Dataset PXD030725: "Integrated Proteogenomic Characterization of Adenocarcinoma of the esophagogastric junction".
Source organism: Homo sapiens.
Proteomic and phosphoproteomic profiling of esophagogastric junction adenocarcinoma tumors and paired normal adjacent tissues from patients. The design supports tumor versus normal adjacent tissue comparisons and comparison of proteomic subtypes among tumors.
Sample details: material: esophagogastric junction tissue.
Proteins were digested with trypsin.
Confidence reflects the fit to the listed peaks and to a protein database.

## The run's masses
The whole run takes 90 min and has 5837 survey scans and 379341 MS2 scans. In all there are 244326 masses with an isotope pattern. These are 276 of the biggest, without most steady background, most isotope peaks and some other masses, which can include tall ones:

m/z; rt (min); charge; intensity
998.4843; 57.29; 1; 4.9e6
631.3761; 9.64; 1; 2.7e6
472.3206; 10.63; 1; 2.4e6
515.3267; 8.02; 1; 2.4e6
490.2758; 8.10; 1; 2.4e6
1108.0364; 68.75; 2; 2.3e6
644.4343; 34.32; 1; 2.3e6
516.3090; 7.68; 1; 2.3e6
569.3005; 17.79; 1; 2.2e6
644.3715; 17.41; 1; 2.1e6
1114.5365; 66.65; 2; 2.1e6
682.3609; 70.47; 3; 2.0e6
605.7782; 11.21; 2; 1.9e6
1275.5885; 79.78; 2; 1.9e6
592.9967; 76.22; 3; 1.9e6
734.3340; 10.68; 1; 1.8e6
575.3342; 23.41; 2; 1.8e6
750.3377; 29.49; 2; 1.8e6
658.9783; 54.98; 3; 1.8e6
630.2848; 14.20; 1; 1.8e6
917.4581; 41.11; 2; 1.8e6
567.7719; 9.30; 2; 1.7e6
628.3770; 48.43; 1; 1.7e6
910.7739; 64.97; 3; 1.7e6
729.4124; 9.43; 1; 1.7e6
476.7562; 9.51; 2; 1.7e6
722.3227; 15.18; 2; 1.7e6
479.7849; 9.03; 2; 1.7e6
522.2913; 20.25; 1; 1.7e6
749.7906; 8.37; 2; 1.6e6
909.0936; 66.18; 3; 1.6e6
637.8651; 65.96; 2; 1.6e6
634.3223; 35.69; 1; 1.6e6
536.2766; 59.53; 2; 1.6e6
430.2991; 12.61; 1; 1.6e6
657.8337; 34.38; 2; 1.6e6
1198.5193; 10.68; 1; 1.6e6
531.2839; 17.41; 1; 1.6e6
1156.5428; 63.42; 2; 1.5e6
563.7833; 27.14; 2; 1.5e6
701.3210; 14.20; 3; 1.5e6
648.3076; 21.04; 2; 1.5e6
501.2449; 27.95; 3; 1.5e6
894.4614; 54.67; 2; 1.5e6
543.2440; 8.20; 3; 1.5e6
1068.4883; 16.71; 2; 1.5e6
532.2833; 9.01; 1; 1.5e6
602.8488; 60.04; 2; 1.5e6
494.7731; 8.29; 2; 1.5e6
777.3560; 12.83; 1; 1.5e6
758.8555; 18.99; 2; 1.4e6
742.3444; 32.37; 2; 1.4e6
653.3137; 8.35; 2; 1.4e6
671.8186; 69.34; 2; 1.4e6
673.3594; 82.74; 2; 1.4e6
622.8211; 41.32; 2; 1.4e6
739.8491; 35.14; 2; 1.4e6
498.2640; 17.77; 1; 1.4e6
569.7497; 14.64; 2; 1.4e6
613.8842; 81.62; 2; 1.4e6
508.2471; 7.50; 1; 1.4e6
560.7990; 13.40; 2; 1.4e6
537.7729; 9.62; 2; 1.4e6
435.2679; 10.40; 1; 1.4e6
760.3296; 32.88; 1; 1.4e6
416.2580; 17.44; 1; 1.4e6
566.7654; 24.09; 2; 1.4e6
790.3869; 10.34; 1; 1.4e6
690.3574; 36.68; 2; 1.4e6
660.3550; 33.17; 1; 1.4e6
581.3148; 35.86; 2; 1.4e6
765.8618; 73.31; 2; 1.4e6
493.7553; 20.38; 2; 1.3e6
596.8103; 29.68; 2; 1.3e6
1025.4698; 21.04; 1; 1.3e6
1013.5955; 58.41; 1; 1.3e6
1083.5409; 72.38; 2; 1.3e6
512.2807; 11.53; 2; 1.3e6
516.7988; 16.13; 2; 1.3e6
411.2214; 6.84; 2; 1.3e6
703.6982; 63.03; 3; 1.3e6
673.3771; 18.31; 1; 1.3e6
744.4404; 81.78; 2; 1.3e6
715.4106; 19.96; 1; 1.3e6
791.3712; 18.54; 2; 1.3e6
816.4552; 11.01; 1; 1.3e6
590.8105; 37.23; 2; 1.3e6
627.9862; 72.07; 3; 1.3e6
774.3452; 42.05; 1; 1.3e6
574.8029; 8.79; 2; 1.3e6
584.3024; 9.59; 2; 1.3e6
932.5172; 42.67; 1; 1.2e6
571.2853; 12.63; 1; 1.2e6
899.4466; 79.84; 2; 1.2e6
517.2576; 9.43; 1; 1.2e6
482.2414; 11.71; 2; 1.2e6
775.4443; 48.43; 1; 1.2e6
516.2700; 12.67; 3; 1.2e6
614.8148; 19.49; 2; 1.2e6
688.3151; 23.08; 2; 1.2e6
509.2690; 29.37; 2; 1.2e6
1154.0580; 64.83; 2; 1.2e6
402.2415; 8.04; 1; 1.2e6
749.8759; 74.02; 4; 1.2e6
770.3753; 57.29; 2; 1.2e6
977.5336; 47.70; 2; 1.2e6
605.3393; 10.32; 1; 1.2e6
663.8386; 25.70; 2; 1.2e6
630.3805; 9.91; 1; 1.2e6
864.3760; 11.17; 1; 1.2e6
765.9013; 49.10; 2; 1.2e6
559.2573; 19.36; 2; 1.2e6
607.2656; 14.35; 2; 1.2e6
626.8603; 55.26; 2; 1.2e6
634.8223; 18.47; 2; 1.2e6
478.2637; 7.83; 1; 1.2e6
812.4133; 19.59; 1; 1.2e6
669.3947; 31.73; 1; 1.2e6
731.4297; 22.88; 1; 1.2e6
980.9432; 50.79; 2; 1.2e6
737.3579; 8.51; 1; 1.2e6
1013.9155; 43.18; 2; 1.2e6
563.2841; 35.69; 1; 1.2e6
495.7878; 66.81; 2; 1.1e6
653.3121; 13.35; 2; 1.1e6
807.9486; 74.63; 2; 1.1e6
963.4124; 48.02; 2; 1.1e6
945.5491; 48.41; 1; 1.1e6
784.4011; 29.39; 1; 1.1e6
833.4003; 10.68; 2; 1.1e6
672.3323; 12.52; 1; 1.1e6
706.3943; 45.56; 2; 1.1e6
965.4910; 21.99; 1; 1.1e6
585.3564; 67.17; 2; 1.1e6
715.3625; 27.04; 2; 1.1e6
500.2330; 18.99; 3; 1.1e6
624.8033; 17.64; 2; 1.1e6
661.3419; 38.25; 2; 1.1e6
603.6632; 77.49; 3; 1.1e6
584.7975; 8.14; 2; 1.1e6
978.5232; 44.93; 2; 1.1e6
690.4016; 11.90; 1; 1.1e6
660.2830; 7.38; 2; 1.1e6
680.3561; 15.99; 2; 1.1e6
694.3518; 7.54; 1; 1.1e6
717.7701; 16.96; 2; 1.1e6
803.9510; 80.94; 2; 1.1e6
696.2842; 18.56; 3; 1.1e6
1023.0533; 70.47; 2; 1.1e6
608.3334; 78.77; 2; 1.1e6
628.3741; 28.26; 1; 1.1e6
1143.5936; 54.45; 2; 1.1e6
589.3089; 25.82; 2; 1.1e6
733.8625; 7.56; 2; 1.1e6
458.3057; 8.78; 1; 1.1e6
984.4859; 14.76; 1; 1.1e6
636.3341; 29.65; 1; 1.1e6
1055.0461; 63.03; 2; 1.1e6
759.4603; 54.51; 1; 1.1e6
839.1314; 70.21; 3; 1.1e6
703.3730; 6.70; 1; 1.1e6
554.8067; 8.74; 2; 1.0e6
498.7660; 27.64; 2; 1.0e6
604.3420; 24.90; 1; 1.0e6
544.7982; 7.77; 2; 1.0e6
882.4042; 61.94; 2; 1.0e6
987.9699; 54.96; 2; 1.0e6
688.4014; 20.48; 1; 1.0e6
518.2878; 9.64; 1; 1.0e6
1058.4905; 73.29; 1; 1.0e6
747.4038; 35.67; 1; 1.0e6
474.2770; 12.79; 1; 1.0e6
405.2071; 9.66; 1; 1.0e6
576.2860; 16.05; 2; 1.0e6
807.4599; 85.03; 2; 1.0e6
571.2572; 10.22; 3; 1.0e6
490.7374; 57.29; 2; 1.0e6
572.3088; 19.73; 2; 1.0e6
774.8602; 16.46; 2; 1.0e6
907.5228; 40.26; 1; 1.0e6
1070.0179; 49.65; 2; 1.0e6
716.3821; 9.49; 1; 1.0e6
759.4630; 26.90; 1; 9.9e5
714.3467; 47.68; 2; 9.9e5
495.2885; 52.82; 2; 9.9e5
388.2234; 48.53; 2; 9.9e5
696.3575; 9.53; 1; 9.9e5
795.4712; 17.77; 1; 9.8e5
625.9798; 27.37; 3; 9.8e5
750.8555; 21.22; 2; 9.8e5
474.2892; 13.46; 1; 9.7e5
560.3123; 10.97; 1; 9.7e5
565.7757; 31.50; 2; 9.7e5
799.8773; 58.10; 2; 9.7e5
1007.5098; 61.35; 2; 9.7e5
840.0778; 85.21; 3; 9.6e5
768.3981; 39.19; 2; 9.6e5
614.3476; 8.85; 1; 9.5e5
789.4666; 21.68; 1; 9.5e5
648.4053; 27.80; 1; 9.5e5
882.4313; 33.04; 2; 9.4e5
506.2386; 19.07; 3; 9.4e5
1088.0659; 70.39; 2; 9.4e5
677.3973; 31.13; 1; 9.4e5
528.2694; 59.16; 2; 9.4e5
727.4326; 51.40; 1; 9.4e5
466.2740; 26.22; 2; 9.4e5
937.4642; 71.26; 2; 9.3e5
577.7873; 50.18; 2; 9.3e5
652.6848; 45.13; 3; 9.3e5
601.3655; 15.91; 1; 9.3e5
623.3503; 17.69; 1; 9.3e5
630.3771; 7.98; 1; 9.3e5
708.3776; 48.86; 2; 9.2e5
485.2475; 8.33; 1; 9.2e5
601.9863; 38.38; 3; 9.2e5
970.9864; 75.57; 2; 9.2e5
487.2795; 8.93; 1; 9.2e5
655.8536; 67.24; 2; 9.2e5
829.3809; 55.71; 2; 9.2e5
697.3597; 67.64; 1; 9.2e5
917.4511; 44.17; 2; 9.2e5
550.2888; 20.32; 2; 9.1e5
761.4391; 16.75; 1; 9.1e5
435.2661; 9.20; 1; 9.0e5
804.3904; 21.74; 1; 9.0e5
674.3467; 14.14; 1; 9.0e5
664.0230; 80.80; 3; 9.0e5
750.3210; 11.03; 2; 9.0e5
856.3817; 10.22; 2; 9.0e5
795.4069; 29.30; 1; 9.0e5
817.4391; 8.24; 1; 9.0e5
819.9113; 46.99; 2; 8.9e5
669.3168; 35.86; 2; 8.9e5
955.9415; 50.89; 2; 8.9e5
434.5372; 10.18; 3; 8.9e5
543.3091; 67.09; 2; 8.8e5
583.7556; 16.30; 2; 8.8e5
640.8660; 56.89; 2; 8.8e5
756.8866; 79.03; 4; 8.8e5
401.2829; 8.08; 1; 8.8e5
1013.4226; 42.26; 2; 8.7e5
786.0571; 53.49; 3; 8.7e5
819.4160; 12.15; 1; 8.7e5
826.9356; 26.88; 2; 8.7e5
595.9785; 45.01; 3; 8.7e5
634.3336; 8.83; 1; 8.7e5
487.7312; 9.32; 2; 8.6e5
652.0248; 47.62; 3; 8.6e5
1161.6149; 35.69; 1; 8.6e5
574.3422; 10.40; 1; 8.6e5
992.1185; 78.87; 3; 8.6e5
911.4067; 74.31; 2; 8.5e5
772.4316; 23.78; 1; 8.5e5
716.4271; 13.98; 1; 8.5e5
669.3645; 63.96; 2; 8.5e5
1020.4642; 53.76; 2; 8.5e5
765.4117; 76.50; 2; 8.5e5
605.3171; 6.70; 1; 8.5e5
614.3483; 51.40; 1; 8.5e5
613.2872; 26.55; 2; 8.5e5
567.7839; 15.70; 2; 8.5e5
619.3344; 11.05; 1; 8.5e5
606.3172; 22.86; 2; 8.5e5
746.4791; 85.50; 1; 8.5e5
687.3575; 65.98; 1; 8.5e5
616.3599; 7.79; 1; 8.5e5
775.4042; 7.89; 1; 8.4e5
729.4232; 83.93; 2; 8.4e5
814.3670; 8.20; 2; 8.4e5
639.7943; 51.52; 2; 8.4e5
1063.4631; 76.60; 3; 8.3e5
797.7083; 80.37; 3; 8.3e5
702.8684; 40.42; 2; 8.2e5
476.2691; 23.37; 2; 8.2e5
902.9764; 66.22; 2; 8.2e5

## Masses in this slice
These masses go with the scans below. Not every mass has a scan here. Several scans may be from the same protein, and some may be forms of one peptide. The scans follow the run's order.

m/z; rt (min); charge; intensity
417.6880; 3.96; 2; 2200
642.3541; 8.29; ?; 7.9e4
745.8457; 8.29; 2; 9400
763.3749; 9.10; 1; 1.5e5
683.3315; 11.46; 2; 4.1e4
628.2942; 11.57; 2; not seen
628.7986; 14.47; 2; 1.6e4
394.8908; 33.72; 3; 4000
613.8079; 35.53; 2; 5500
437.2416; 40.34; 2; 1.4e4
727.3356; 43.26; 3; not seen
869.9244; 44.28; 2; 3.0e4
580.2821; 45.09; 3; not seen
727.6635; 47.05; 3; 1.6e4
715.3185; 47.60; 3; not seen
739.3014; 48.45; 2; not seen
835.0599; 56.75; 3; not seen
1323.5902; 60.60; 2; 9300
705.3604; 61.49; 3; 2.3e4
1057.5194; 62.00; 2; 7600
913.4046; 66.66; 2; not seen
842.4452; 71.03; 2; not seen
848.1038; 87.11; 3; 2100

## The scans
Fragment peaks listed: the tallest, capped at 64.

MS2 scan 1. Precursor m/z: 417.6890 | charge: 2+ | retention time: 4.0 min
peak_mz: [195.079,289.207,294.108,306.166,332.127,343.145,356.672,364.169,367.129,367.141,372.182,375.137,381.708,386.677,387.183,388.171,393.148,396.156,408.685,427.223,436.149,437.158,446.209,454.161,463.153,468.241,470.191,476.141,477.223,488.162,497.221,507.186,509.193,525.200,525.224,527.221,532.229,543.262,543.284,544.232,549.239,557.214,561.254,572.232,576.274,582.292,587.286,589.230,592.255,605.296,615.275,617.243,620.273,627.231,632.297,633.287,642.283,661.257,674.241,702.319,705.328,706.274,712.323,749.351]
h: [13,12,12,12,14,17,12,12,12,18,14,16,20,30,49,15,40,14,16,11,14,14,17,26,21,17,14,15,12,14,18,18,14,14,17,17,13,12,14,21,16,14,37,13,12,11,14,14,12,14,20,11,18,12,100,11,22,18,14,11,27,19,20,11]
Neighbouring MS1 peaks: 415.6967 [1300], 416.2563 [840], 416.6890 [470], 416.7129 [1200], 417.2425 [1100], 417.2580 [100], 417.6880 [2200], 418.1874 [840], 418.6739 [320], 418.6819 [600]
ID: NDHSAYK
Confidence: probable
Close rivals: none
Source protein: Cytoplasmic FMR1-interacting protein 1 (CYFIP1, Q7L576) (or a close relative)
Ion assignments:
367.141 b3
408.685 precursor-H2O++
436.149 b4-H2O
454.161 b4
468.241 y4
507.186 b5-H2O
525.200 b5
587.286 y5-H2O
605.296 y5
702.319 y6-H2O

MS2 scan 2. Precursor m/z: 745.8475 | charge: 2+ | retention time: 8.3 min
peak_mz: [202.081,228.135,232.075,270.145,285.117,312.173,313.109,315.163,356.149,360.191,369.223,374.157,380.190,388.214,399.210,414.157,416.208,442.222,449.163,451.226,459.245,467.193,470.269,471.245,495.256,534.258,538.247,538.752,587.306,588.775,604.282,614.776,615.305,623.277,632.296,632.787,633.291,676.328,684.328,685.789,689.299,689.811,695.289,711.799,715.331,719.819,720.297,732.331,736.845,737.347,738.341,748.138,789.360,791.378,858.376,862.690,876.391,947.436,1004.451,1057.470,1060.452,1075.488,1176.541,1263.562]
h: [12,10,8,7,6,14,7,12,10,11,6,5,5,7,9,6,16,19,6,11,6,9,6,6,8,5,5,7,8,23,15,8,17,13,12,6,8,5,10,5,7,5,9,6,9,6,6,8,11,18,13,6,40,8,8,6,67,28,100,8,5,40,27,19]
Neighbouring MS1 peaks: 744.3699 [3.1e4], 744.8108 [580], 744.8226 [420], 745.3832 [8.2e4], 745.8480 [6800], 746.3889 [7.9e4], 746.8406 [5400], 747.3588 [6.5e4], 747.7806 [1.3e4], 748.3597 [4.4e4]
ID: no reliable match

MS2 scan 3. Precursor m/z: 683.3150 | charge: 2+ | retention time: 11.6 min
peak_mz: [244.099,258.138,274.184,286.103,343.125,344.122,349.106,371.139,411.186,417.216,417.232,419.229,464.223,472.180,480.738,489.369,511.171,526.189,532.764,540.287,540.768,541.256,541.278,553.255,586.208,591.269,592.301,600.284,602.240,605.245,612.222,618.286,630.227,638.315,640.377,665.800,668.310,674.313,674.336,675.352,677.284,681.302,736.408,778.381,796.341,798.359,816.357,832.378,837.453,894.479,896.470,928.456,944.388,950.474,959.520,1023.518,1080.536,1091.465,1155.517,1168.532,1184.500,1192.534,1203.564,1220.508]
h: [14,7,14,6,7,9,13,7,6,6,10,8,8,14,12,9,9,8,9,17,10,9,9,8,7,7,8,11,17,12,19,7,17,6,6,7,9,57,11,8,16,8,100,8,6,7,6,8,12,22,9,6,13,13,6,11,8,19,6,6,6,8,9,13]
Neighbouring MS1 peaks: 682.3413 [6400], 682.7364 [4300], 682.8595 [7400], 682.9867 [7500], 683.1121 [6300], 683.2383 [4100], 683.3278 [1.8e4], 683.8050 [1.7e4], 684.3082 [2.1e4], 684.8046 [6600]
ID: (+26.02)-SGDGEGTPVEHVR
Confidence: favoured
Close rivals: none
Source protein: Cytoplasmic FMR1-interacting protein 1 (CYFIP1, Q7L576), if the peptide is right
Ion assignments:
274.184 y2
286.103 b3
343.125 b4
419.229 y7++
511.171 b6-H2O
540.287 y4
540.768 y10++
602.240 a7
612.222 b7-H2O
618.286 y12-NH3++
630.227 b7
674.313 precursor-H2O++
736.408 y6
837.453 y7
894.479 y8
1023.518 y9
1080.536 y10

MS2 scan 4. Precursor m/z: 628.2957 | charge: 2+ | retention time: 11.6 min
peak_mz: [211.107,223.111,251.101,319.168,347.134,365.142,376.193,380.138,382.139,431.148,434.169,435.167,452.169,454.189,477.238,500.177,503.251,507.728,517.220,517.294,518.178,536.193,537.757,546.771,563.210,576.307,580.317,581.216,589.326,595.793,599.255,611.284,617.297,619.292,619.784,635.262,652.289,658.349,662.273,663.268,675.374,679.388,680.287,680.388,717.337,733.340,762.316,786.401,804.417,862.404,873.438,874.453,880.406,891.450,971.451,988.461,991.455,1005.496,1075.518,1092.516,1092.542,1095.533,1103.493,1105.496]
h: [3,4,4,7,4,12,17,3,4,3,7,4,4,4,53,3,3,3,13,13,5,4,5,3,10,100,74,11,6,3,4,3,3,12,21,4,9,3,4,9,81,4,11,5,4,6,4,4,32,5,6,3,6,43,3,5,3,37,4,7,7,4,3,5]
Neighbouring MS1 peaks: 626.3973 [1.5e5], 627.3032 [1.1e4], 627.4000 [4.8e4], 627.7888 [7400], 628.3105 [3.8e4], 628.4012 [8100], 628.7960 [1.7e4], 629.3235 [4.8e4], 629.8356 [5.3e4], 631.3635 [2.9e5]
ID: YSNSEVVTGSGR
Confidence: secure
Close rivals: none
Source protein: Cytoplasmic FMR1-interacting protein 1 (CYFIP1, Q7L576)
Ion assignments:
223.111 a2
251.101 b2
319.168 y3
347.134 b3-H2O
365.142 b3
376.193 y4
434.169 b4-H2O
452.169 b4
477.238 y5
503.251 y10++
537.757 y11-H2O++
546.771 y11++
563.210 b5-H2O
576.307 y6
581.216 b5
619.292 precursor-H2O++
619.784 precursor-NH3++
652.289 a6
658.349 y7-NH3
662.273 b6-H2O
663.268 b6-NH3
675.374 y7
680.287 b6
762.316 b7-NH3
786.401 y8-H2O
804.417 y8
862.404 b8-H2O
873.438 y9-H2O
880.406 b8
891.450 y9
988.461 y10-NH3
1005.496 y10
1092.516 y11

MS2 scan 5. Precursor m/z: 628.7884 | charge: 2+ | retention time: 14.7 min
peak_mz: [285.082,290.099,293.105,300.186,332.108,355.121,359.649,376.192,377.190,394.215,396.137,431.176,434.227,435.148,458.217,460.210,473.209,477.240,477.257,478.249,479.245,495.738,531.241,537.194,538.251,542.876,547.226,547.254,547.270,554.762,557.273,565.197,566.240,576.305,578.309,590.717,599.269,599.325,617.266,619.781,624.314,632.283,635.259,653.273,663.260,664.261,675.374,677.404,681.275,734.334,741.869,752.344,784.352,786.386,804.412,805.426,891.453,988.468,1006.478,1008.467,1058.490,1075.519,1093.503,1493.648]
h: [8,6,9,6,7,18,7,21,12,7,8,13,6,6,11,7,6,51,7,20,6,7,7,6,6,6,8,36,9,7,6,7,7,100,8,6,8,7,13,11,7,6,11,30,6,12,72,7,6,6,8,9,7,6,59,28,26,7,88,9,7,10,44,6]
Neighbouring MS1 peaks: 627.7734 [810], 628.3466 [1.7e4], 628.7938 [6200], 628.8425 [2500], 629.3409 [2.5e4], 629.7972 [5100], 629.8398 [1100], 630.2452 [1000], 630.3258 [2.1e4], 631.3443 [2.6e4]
Relative to scan 4, the neutral mass is about 0.99 Da heavier. Recurring here: scan 4's y4, y5, y6, y7, y8 and y9. Moved by the same mass, divided by the ion's charge: scan 4's b6 to 681.275, y10 to 1006.478, y11 to 1093.503, y11++ to 547.254.
ID: YSN(+0.98)SEVVTGSGR
Confidence: secure
Close rivals: none
Source protein: Cytoplasmic FMR1-interacting protein 1 (CYFIP1, Q7L576)
Ion assignments:
290.099 int(SN(+0.98)S)
332.108 int(N(+0.98)SE)
376.192 y4
431.176 int(N(+0.98)SEV)
435.148 b4-H2O
460.210 y5-NH3
477.240 y5
538.251 y11-H2O++
547.254 y11++
576.305 y6
619.781 precursor-H2O++
653.273 a6
663.260 b6-H2O
675.374 y7
681.275 b6
804.412 y8
891.453 y9
988.468 y10-H2O
1006.478 y10
1093.503 y11

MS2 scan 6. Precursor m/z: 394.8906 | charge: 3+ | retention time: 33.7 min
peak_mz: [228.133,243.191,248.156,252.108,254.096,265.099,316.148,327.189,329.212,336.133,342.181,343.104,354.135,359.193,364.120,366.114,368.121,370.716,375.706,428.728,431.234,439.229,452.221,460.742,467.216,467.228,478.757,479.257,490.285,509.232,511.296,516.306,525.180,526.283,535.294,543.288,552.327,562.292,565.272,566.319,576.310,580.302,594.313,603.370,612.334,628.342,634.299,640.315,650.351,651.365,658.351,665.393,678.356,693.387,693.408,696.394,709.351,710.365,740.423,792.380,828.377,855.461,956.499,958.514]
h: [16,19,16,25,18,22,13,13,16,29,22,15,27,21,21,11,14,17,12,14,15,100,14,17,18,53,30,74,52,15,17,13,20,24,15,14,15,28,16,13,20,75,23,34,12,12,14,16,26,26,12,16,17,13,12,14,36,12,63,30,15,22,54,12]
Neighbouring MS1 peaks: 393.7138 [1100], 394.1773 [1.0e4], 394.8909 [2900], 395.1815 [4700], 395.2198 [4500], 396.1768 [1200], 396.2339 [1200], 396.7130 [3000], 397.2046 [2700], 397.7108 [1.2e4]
ID: ILTDHILETK
Confidence: secure
Close rivals: none
Source protein: Cytoplasmic FMR1-interacting protein 1 (CYFIP1, Q7L576) (or a close relative)
Ion assignments:
248.156 y2
359.193 y3-H2O
370.716 y6++
478.757 y8++
479.257 int(DHIL)
490.285 y4
526.283 y9-H2O++
535.294 y9++
562.292 b5-H2O
580.302 b5
603.370 y5
665.393 a6
693.387 b6
740.423 y6
855.461 y7
956.499 y8

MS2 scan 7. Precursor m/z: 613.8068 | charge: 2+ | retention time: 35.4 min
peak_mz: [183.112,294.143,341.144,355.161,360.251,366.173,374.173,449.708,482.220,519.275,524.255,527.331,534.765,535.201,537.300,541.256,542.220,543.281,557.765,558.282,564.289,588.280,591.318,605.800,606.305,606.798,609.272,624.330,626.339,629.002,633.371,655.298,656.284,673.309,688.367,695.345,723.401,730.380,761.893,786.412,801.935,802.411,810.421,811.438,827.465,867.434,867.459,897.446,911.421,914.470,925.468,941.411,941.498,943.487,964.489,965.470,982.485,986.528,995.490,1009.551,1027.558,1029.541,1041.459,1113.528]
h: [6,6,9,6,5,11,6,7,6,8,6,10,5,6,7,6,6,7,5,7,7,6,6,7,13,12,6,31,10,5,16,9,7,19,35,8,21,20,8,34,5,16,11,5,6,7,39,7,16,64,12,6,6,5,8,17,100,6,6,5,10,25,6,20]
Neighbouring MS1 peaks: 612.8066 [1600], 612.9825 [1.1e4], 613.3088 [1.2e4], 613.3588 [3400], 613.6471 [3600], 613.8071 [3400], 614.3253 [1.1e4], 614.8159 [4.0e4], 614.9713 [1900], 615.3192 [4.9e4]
ID: LMDGSVSNIYK
Confidence: secure
Close rivals: none
Source protein: Cytoplasmic FMR1-interacting protein 1 (CYFIP1, Q7L576)
Ion assignments:
537.300 y4
624.330 y5
723.401 y6
810.421 y7
867.459 y8
964.489 y9-H2O
965.470 y9-NH3
982.485 y9
1113.528 y10

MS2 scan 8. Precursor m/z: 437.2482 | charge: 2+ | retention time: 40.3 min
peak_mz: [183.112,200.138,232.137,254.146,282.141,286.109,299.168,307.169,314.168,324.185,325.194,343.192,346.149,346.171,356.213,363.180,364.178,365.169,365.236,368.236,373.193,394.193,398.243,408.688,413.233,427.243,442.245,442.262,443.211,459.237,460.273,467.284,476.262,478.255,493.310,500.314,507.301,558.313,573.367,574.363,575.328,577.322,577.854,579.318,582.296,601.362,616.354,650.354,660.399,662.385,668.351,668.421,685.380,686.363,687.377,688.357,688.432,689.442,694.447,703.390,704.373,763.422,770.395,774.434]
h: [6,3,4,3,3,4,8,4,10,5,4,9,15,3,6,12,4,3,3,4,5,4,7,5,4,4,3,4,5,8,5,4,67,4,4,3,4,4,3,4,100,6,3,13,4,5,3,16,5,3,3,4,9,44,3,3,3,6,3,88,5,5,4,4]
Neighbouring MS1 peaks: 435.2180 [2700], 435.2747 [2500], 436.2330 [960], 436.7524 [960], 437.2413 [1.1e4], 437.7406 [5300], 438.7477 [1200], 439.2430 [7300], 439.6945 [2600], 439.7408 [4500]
ID: GLQVLMGR
Confidence: secure
Close rivals: none
Source protein: Cytoplasmic FMR1-interacting protein 1 (CYFIP1, Q7L576) (or a close relative)
Ion assignments:
232.137 y2
282.141 b3-NH3
299.168 b3
346.149 y3-NH3
363.180 y3
398.243 b4
459.237 y4-NH3
476.262 y4
493.310 b5-H2O
558.313 y5-NH3
575.328 y5
686.363 y6-NH3
703.390 y6

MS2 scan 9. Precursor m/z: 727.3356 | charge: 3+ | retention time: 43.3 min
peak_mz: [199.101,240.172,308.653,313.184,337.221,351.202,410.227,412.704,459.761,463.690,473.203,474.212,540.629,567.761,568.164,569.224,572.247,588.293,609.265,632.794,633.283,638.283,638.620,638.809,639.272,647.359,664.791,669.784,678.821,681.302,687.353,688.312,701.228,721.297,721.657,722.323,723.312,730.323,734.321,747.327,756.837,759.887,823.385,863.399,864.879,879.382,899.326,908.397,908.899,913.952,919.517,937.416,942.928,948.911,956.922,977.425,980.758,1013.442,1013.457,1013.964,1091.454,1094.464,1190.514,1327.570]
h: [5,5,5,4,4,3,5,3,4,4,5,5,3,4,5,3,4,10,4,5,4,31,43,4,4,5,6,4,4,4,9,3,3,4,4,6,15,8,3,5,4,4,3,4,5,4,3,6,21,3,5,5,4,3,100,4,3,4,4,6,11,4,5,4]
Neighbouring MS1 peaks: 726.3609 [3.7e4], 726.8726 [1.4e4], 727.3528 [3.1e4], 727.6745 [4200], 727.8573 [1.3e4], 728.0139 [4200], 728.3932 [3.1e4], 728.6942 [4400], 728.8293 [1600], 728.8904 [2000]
ID: GPLPSNGVMHVDEC(+57.02)VEFHR
Confidence: secure
Close rivals: none
Source protein: Cytoplasmic FMR1-interacting protein 1 (CYFIP1, Q7L576)
Ion assignments:
240.172 a3
588.293 y4
638.283 y16+++
638.620 y16+++ isotope
687.353 y5
721.297 y11-NH3++
721.657 precursor-NH3+++
747.327 b14++
864.879 y14++
908.397 y15++
956.922 y16++
1013.457 y17++
1013.964 y17++ isotope
1091.454 y8
1190.514 y9
1327.570 y10

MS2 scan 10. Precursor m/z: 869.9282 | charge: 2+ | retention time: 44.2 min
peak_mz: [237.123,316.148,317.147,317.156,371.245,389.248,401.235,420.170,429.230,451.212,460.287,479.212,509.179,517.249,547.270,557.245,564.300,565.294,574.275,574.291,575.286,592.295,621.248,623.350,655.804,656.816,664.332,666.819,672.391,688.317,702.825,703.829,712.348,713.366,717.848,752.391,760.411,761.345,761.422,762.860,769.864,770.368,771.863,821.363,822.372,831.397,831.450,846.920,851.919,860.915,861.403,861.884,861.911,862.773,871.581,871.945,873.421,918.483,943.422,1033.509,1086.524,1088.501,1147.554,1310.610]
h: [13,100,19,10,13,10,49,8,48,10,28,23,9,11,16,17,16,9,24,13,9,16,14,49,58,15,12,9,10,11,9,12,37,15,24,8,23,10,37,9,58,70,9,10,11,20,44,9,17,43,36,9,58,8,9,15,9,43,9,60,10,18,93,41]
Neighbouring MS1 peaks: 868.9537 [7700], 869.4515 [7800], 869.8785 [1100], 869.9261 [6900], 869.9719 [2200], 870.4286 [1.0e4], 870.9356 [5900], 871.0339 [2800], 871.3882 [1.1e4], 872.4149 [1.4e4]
ID: SLDLYNDSAHYALTR
Confidence: secure
Close rivals: none
Source protein: Cytoplasmic FMR1-interacting protein 1 (CYFIP1, Q7L576)
Ion assignments:
316.148 b3
371.245 y3-H2O
389.248 y3
401.235 a4
429.230 b4
460.287 y4
517.249 y9++
564.300 a5
574.275 y10++
574.291 b5-H2O
592.295 b5
623.350 y5
655.804 y11++
688.317 b6-H2O
703.829 y12-NH3++
712.348 y12++
760.411 y6
761.345 y13-NH3++
769.864 y13++
770.368 y13++ isotope
821.363 b7
822.372 b7 isotope
831.450 y7
860.915 precursor-H2O++
861.403 precursor-NH3++
861.911 precursor-NH3++ isotope
918.483 y8
1033.509 y9
1147.554 y10
1310.610 y11

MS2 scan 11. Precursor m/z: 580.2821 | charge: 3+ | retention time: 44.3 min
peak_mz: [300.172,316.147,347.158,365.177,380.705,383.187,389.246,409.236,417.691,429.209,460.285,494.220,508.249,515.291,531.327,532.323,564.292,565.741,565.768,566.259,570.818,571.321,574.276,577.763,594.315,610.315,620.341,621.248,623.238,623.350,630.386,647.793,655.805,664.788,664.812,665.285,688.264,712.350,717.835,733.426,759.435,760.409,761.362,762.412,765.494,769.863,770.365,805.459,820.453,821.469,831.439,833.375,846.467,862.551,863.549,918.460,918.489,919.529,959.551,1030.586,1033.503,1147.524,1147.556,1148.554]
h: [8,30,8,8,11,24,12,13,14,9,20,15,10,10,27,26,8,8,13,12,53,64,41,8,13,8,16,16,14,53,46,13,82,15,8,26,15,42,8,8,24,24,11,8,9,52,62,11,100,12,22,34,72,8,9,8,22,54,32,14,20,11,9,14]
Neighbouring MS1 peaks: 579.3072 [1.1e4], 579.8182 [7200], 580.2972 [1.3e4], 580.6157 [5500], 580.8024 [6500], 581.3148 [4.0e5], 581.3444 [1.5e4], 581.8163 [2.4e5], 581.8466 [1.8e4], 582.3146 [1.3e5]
Same neutral mass as scan 10, at another charge and at about the same time. Recurring here: scan 10's y7, y8, y9, y10, y10++, y11++, y12++ and y13++.
ID: SLDLYNDSAHYALTR
Confidence: secure
Close rivals: none
Source protein: Cytoplasmic FMR1-interacting protein 1 (CYFIP1, Q7L576)
Ion assignments:
316.147 b3
380.705 y6++
389.246 y3
460.285 y4
508.249 y9-H2O++
565.768 y10-NH3++
574.276 y10++
623.350 y5
655.805 y11++
712.350 y12++
760.409 y6
761.362 y13-NH3++
769.863 y13++
770.365 y13++ isotope
831.439 y7
918.489 y8
1033.503 y9
1147.556 y10

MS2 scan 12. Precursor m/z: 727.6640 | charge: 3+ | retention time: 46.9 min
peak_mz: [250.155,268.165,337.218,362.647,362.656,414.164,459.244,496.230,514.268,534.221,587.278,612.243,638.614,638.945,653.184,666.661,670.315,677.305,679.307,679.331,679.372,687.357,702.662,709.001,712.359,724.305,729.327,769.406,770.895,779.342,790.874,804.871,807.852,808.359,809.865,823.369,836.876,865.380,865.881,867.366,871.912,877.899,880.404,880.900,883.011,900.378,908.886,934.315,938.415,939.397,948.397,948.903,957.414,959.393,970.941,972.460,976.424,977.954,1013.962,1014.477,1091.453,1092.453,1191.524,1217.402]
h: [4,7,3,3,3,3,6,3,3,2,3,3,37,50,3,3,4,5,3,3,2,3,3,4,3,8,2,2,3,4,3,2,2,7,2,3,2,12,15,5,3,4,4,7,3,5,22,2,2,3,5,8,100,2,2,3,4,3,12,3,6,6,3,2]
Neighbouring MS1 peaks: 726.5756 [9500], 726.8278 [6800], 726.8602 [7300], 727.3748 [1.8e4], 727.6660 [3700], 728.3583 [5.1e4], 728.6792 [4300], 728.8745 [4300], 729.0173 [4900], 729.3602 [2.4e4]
Against scan 9, this peptide measures about 0.99 Da heavier. Shared peaks include scan 9's y5 and y8. Moved by the same mass, divided by the ion's charge: scan 9's y14++ to 865.380, y15++ to 908.886, y16++ to 957.414, y16+++ to 638.614, y17++ to 1013.962.
ID: GPLPSN(+0.98)GVMHVDEC(+57.02)VEFHR
Confidence: probable
Close rivals: none
Source protein: Cytoplasmic FMR1-interacting protein 1 (CYFIP1, Q7L576)
Ion assignments:
250.155 b3-H2O
268.165 b3
459.244 y3
496.230 b10++
638.614 y16+++
638.945 y16+++ isotope
687.357 y5
779.342 y12++
807.852 y13++
865.380 y14++
865.881 y14++ isotope
900.378 y15-NH3++
908.886 y15++
948.397 y16-H2O++
948.903 y16-NH3++
957.414 y16++
959.393 y7-NH3
976.424 y7
1013.962 y17++
1091.453 y8
1092.453 y8 isotope

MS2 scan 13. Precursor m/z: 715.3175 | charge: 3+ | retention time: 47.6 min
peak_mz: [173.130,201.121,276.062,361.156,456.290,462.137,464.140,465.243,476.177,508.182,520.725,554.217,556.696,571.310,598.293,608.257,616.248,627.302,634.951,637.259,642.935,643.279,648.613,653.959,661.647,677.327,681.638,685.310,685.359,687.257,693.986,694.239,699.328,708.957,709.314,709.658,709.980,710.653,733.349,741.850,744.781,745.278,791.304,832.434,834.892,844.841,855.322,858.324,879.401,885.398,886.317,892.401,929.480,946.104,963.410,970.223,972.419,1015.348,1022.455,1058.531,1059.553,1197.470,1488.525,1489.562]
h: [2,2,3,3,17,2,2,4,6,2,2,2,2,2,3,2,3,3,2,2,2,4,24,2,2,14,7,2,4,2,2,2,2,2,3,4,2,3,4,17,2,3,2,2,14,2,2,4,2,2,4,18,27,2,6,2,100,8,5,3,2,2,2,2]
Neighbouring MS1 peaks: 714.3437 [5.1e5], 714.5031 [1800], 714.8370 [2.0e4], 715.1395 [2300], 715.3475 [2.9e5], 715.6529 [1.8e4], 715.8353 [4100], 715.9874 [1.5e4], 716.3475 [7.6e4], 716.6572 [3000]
ID: TVC(+57.02)DWETGHEPFNDPALR
Confidence: secure
Close rivals: none
Source protein: Cytoplasmic FMR1-interacting protein 1 (CYFIP1, Q7L576)
Ion assignments:
173.130 a2
201.121 b2
276.062 int(C(+57.02)D)
361.156 b3
456.290 y4
465.243 y8++
476.177 b4
571.310 y5
598.293 y10++
648.613 y16+++
677.327 y12++
681.638 y17+++
685.359 y6
709.314 precursor-H2O+++
709.658 precursor-NH3+++
733.349 y13-NH3++
741.850 y13++
791.304 b6
832.434 y7
834.892 y14++
844.841 b14++
892.401 y15++
929.480 y8
963.410 y16-H2O++
972.419 y16++
1058.531 y9
1197.470 b10-H2O

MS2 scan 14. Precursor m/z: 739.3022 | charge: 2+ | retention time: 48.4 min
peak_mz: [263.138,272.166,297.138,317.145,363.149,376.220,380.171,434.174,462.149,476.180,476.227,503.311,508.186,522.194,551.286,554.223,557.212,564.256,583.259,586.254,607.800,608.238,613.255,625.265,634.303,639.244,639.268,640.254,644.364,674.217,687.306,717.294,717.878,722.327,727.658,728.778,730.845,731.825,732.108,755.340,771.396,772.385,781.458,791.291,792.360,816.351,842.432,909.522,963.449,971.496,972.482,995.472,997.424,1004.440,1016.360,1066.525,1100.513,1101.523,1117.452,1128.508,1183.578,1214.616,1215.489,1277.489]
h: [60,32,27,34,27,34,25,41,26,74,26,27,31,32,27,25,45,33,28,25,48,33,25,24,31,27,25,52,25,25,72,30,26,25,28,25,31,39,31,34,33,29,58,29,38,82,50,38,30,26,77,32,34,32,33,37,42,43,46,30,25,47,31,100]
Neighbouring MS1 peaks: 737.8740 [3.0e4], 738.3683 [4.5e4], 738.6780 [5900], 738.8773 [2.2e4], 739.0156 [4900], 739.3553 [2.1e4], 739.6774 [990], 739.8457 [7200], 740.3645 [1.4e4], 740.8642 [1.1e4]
Against scan 13, the neutral mass is about 666.34 Da lighter. Recurring here: scan 13's b4 and b6. Moved by the same mass, divided by the ion's charge: that scan's y8 to 263.138 (y2 here), y16++ to 639.244 (y10++ here).
ID: TVC(+57.02)DWETGHEPF
Confidence: secure
Close rivals: none
Source protein: Cytoplasmic FMR1-interacting protein 1 (CYFIP1, Q7L576)
Ion assignments:
263.138 y2
476.180 b4
586.254 y5
608.238 b10++
639.244 y10++
687.306 y6
791.291 b6
816.351 y7
1117.452 y9
1277.489 y10

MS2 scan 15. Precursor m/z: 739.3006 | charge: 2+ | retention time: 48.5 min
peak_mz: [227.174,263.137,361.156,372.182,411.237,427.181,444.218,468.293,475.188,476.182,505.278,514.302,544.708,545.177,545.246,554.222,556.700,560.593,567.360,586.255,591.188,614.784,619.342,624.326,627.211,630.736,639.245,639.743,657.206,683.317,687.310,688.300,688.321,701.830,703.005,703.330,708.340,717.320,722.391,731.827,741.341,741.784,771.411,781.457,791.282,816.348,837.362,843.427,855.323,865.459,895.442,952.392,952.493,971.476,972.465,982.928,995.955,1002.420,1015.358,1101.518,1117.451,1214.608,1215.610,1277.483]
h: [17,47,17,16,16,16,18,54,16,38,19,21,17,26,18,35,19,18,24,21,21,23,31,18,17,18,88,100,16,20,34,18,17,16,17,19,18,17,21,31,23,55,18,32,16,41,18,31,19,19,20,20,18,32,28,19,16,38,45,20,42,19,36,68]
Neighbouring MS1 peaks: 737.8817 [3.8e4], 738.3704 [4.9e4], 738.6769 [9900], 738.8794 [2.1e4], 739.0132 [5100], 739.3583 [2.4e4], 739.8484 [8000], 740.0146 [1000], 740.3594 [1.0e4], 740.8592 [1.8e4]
Same precursor as scan 14 and at about the same time. Recurring here: that scan's b4, y2, y5, y6, y7, y9, y10 and y10++.
ID: TVC(+57.02)DWETGHEPF
Confidence: secure
Close rivals: none
Source protein: Cytoplasmic FMR1-interacting protein 1 (CYFIP1, Q7L576)
Ion assignments:
263.137 y2
361.156 b3
476.182 b4
586.255 y5
639.245 y10++
639.743 y10++ isotope
687.310 y6
816.348 y7
1002.420 y8
1117.451 y9
1277.483 y10

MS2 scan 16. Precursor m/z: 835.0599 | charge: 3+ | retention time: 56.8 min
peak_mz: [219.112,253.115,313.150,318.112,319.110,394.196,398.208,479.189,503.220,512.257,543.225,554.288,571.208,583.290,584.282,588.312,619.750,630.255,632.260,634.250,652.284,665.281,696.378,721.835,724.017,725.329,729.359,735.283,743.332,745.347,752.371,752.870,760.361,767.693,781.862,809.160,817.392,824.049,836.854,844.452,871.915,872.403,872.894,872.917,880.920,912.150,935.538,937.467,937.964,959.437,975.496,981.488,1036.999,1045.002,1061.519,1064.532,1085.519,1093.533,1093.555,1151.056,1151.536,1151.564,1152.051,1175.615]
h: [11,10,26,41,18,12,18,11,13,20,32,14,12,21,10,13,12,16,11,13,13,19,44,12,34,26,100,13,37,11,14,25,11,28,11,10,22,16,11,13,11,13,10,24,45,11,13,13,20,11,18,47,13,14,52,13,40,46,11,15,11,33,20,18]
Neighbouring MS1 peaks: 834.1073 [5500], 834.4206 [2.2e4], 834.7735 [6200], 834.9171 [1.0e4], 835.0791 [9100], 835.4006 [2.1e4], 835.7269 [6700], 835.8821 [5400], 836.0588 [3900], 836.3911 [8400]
ID: MADPQSIQESQNLSMFLANHNK
Confidence: secure
Close rivals: none
Source protein: Cytoplasmic FMR1-interacting protein 1 (CYFIP1, Q7L576)
Ion assignments:
313.150 int(PQS)
318.112 b3
398.208 y3
512.257 y4
543.225 b5
554.288 int(PQSIQ)
583.290 y5
630.255 b6
696.378 y6
725.329 b7-H2O
729.359 y19+++
743.332 b7
752.371 y13++
752.870 y13++ isotope
871.915 y15-H2O++
872.403 y15-NH3++
880.920 y15++
937.467 y16++
937.964 y16++ isotope
1045.002 y18++
1061.519 y9
1093.533 y19++
1151.056 y20++
1151.564 y20++ isotope

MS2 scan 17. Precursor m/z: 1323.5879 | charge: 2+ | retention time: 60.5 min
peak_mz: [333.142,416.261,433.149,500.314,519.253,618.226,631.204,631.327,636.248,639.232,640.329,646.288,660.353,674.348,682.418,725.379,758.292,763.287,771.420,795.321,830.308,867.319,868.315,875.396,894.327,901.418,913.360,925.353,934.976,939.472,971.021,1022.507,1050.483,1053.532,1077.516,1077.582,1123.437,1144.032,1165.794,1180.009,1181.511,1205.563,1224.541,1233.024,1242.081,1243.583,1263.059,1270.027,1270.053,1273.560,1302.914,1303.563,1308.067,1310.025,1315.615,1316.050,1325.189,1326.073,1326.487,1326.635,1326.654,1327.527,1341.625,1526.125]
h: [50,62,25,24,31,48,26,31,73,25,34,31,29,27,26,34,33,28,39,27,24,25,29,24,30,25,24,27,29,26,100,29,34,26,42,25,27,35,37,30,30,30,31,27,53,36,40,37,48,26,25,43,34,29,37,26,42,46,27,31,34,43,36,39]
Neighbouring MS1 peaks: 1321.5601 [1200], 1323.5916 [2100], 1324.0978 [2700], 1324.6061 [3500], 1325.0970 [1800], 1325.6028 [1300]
ID: WTC(+57.02)TSSGSSPQYNIC(+57.02)EQMIQIR
Confidence: uncertain
Close rivals: none
Source protein: Cytoplasmic FMR1-interacting protein 1 (CYFIP1, Q7L576), if the peptide is right
Ion assignments:
416.261 y3
618.226 b5-H2O
636.248 b5
771.420 y6-NH3
867.319 b8
1077.516 y8
1180.009 y20++

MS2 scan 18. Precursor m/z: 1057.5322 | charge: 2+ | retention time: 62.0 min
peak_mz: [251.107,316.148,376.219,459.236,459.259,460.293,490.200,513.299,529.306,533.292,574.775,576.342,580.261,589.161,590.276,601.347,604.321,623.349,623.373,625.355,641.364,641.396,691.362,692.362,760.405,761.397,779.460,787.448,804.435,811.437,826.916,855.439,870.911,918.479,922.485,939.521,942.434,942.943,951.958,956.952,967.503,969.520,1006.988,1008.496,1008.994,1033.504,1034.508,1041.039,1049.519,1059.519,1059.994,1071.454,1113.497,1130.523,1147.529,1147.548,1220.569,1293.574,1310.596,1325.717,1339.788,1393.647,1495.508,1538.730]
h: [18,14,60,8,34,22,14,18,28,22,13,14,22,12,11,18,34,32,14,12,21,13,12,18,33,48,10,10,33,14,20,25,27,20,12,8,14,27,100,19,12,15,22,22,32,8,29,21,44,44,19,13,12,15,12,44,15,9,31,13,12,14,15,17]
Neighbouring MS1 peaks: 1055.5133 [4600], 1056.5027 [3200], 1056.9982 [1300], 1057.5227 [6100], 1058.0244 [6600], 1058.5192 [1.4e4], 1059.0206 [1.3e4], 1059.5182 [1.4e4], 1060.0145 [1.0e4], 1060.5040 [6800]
Relative to scan 10, this peptide measures about 375.21 Da heavier. Shared peaks include that scan's y4, y5, y6, y8, y9, y10 and y11. Moved by the same mass: scan 10's b3 to 691.362 (b6 here), b4 to 804.435 (b7 here), b5 to 967.503 (b8 here).
ID: VLYSLDLYNDSAHYALTR
Confidence: secure
Close rivals: none
Source protein: Cytoplasmic FMR1-interacting protein 1 (CYFIP1, Q7L576)
Ion assignments:
316.148 int(SLD)
376.219 b3
460.293 y4
576.342 b5
623.349 y5
691.362 b6
760.405 y6
804.435 b7
918.479 y8
939.521 a8
942.434 y16-H2O++
942.943 y16-NH3++
967.503 b8
1033.504 y9
1130.523 y10-NH3
1147.548 y10
1293.574 y11-NH3
1310.596 y11
1538.730 y13

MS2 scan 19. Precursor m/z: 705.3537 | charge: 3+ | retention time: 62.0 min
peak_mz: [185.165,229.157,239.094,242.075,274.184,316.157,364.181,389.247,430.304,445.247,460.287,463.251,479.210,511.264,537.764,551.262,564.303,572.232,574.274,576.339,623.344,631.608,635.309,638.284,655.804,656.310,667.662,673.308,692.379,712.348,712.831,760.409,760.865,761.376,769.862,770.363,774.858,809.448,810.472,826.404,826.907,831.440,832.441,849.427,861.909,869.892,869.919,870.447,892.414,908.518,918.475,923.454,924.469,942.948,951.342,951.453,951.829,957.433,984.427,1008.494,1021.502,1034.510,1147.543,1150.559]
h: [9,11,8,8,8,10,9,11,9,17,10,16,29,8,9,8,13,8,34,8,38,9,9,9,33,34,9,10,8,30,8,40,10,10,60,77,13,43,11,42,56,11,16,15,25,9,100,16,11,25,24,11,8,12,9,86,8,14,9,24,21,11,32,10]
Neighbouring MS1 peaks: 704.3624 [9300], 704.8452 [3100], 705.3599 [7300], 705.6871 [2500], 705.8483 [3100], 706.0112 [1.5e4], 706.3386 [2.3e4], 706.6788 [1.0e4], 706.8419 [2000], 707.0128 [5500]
The same neutral mass as scan 18, in a different charge state and at about the same time. Recurring here: scan 18's b5, y4, y5, y6, y8 and y10.
ID: VLYSLDLYNDSAHYALTR
Confidence: secure
Close rivals: none
Source protein: Cytoplasmic FMR1-interacting protein 1 (CYFIP1, Q7L576)
Ion assignments:
185.165 a2
389.247 y3
445.247 b4-H2O
460.287 y4
463.251 b4
479.210 int(YSLD)
574.274 y10++
576.339 b5
623.344 y5
655.804 y11++
656.310 y11++ isotope
712.348 y12++
760.409 y6
760.865 y13-H2O++
769.862 y13++
770.363 y13++ isotope
826.404 y14++
826.907 y14++ isotope
831.440 y7
869.919 y15++
918.475 y8
942.948 y16-NH3++
951.453 y16++
1147.543 y10

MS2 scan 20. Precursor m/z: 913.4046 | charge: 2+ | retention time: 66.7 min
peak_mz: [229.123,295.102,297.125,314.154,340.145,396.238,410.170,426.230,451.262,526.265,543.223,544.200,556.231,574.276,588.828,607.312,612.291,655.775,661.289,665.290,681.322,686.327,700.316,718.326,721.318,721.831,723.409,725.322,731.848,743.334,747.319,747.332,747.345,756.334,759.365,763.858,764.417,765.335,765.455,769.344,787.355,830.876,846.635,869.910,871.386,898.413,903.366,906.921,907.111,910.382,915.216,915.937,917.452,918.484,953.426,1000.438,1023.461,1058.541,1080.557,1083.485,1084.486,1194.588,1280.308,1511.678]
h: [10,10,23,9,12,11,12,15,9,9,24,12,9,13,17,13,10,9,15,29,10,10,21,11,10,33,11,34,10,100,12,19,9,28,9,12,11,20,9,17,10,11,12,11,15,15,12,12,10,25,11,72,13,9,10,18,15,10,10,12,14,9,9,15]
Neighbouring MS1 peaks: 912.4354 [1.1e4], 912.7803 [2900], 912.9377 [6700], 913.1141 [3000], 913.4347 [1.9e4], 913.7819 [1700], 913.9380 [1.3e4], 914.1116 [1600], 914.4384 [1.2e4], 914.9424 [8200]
ID: MADPQSIQESQNLSMF
Confidence: favoured
Close rivals: none
Source protein: Cytoplasmic FMR1-interacting protein 1 (CYFIP1, Q7L576) (or a close relative), if the peptide is right
Ion assignments:
297.125 y2
543.223 b5
725.322 b7-H2O
743.334 b7
871.386 b8
1000.438 b9
1083.485 y9
1084.486 y9 isotope
1511.678 b14-H2O

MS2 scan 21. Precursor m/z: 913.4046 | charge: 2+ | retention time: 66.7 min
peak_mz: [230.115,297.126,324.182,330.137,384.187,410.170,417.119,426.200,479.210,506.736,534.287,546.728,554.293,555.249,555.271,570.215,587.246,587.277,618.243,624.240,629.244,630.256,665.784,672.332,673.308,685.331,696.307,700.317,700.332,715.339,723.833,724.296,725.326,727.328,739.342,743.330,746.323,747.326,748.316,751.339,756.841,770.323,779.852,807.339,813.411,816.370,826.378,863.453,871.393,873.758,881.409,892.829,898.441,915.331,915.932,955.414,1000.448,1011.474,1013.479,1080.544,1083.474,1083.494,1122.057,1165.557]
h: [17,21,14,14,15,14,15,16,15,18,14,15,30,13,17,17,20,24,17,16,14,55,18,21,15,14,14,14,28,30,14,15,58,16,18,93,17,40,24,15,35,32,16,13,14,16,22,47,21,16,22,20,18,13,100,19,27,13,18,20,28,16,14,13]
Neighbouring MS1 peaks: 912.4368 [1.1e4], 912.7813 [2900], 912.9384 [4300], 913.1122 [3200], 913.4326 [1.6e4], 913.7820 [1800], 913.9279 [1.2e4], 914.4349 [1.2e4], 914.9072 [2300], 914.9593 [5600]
ID: MADPQSIQESQNLSMF
Confidence: probable
Close rivals: none
Source protein: Cytoplasmic FMR1-interacting protein 1 (CYFIP1, Q7L576) (or a close relative)
Ion assignments:
297.126 y2
330.137 int(SQN)
554.293 int(PQSIQ)
630.256 b6
715.339 a7
725.326 b7-H2O
739.342 y6
743.330 b7
826.378 y7
871.393 b8
955.414 y8
1000.448 b9
1083.474 y9

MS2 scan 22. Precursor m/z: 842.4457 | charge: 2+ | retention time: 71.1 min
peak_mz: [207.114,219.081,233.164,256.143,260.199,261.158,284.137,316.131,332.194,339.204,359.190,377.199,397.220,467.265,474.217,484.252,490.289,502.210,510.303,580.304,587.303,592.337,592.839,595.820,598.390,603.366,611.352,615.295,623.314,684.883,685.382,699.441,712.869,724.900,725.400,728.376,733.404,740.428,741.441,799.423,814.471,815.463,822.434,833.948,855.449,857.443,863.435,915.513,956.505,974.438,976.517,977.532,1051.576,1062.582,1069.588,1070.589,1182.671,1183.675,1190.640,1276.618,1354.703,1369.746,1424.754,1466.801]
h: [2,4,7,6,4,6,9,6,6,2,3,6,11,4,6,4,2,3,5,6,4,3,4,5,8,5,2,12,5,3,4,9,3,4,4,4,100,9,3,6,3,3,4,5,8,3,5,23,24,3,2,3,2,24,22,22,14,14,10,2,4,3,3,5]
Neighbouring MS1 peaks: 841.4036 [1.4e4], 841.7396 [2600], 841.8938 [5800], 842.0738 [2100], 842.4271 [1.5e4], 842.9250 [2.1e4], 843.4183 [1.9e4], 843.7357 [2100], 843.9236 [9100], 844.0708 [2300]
Relative to scan 6, this peptide measures about 501.23 Da heavier. The peaks in common include scan 6's y4, y5, y6, y7 and y8.
ID: SMPWILTDHILETK
Confidence: secure
Close rivals: none
Source protein: Cytoplasmic FMR1-interacting protein 1 (CYFIP1, Q7L576) (or a close relative)
Ion assignments:
219.081 b2
256.143 int(PW-CO)
284.137 int(PW)
316.131 b3
359.190 y3-H2O
377.199 y3
397.220 int(PWI)
474.217 a4
490.289 y4
502.210 b4
510.303 int(PWIL)
587.303 a5
603.366 y5
611.352 int(PWILT)
615.295 b5
684.883 y11++
685.382 y11++ isotope
724.900 y12-NH3++
725.400 y12-NH3++ isotope
728.376 b6
733.404 y12++
740.428 y6
855.449 y7
956.505 y8
1051.576 y9-H2O
1069.588 y9
1070.589 y9 isotope
1182.671 y10
1183.675 y10 isotope

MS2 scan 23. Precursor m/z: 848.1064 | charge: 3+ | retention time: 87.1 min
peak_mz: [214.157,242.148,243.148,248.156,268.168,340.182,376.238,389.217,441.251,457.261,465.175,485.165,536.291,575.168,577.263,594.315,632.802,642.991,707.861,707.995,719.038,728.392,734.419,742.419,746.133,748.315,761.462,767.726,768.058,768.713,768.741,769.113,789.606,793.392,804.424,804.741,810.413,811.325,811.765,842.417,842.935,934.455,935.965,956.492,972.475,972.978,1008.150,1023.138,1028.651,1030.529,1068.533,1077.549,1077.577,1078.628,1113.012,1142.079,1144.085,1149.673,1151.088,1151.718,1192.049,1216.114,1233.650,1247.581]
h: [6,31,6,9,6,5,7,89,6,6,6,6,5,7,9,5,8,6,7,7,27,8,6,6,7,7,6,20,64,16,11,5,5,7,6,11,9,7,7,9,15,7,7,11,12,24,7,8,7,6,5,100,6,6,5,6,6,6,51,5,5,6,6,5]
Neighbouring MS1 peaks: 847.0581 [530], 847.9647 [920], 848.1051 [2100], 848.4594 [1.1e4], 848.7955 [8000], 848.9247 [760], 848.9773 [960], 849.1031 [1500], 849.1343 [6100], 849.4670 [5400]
ID: IQFPIEMSMPWILTDHILETK
Confidence: probable
Close rivals: none
Source protein: Cytoplasmic FMR1-interacting protein 1 (CYFIP1, Q7L576) (or a close relative)
Ion assignments:
214.157 a2
242.148 b2
248.156 y2
340.182 int(PIE)
389.217 b3
457.261 int(ILET)
728.392 b6
767.726 y19+++
842.417 precursor-NH3+++
956.492 y8
972.475 y16++
972.978 y16++ isotope
1068.533 y18-H2O++
1077.549 y18++
1142.079 y19-H2O++
1151.088 y19++

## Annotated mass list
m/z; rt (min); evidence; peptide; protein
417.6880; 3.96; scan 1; NDHSAYK; CYFIP1 (or a close relative)
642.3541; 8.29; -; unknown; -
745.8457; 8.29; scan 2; unknown; -
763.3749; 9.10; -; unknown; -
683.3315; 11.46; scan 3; (+26.02)-SGDGEGTPVEHVR (uncertain); CYFIP1, if the peptide is right
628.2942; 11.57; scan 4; YSNSEVVTGSGR; CYFIP1
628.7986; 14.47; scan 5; YSN(+0.98)SEVVTGSGR; CYFIP1
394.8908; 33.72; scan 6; ILTDHILETK; CYFIP1 (or a close relative)
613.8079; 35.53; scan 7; LMDGSVSNIYK; CYFIP1
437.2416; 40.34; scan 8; GLQVLMGR; CYFIP1 (or a close relative)
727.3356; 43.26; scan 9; GPLPSNGVMHVDEC(+57.02)VEFHR; CYFIP1
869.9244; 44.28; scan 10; SLDLYNDSAHYALTR; CYFIP1
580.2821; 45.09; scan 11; SLDLYNDSAHYALTR; CYFIP1
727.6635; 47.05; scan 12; GPLPSN(+0.98)GVMHVDEC(+57.02)VEFHR; CYFIP1
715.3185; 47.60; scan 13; TVC(+57.02)DWETGHEPFNDPALR; CYFIP1
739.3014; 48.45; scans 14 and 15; TVC(+57.02)DWETGHEPF; CYFIP1
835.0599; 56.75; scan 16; MADPQSIQESQNLSMFLANHNK; CYFIP1
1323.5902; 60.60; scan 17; WTC(+57.02)TSSGSSPQYNIC(+57.02)EQMIQIR (uncertain); CYFIP1, if the peptide is right
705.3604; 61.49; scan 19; VLYSLDLYNDSAHYALTR; CYFIP1
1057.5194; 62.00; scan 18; VLYSLDLYNDSAHYALTR; CYFIP1
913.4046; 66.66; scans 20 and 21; MADPQSIQESQNLSMF; CYFIP1 (or a close relative)
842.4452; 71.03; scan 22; SMPWILTDHILETK; CYFIP1 (or a close relative)
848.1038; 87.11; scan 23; IQFPIEMSMPWILTDHILETK; CYFIP1 (or a close relative)

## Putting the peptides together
- Scans 1, 4, 5, 6, 7, 8, 9, 10, 11, 12, 13, 14, 15, 16, 18, 19, 21, 22 and 23: 14 peptides of Cytoplasmic FMR1-interacting protein 1 (CYFIP1, Q7L576). These scans cover residues 183-189, 198-219, 273-283, 366-377, 460-467, 517-534, 636-656, 664-681 and 1111-1129 of its 1253 residues. 6 of the peptides could also come from a close relative. Scans 3, 17 and 20 may belong here too.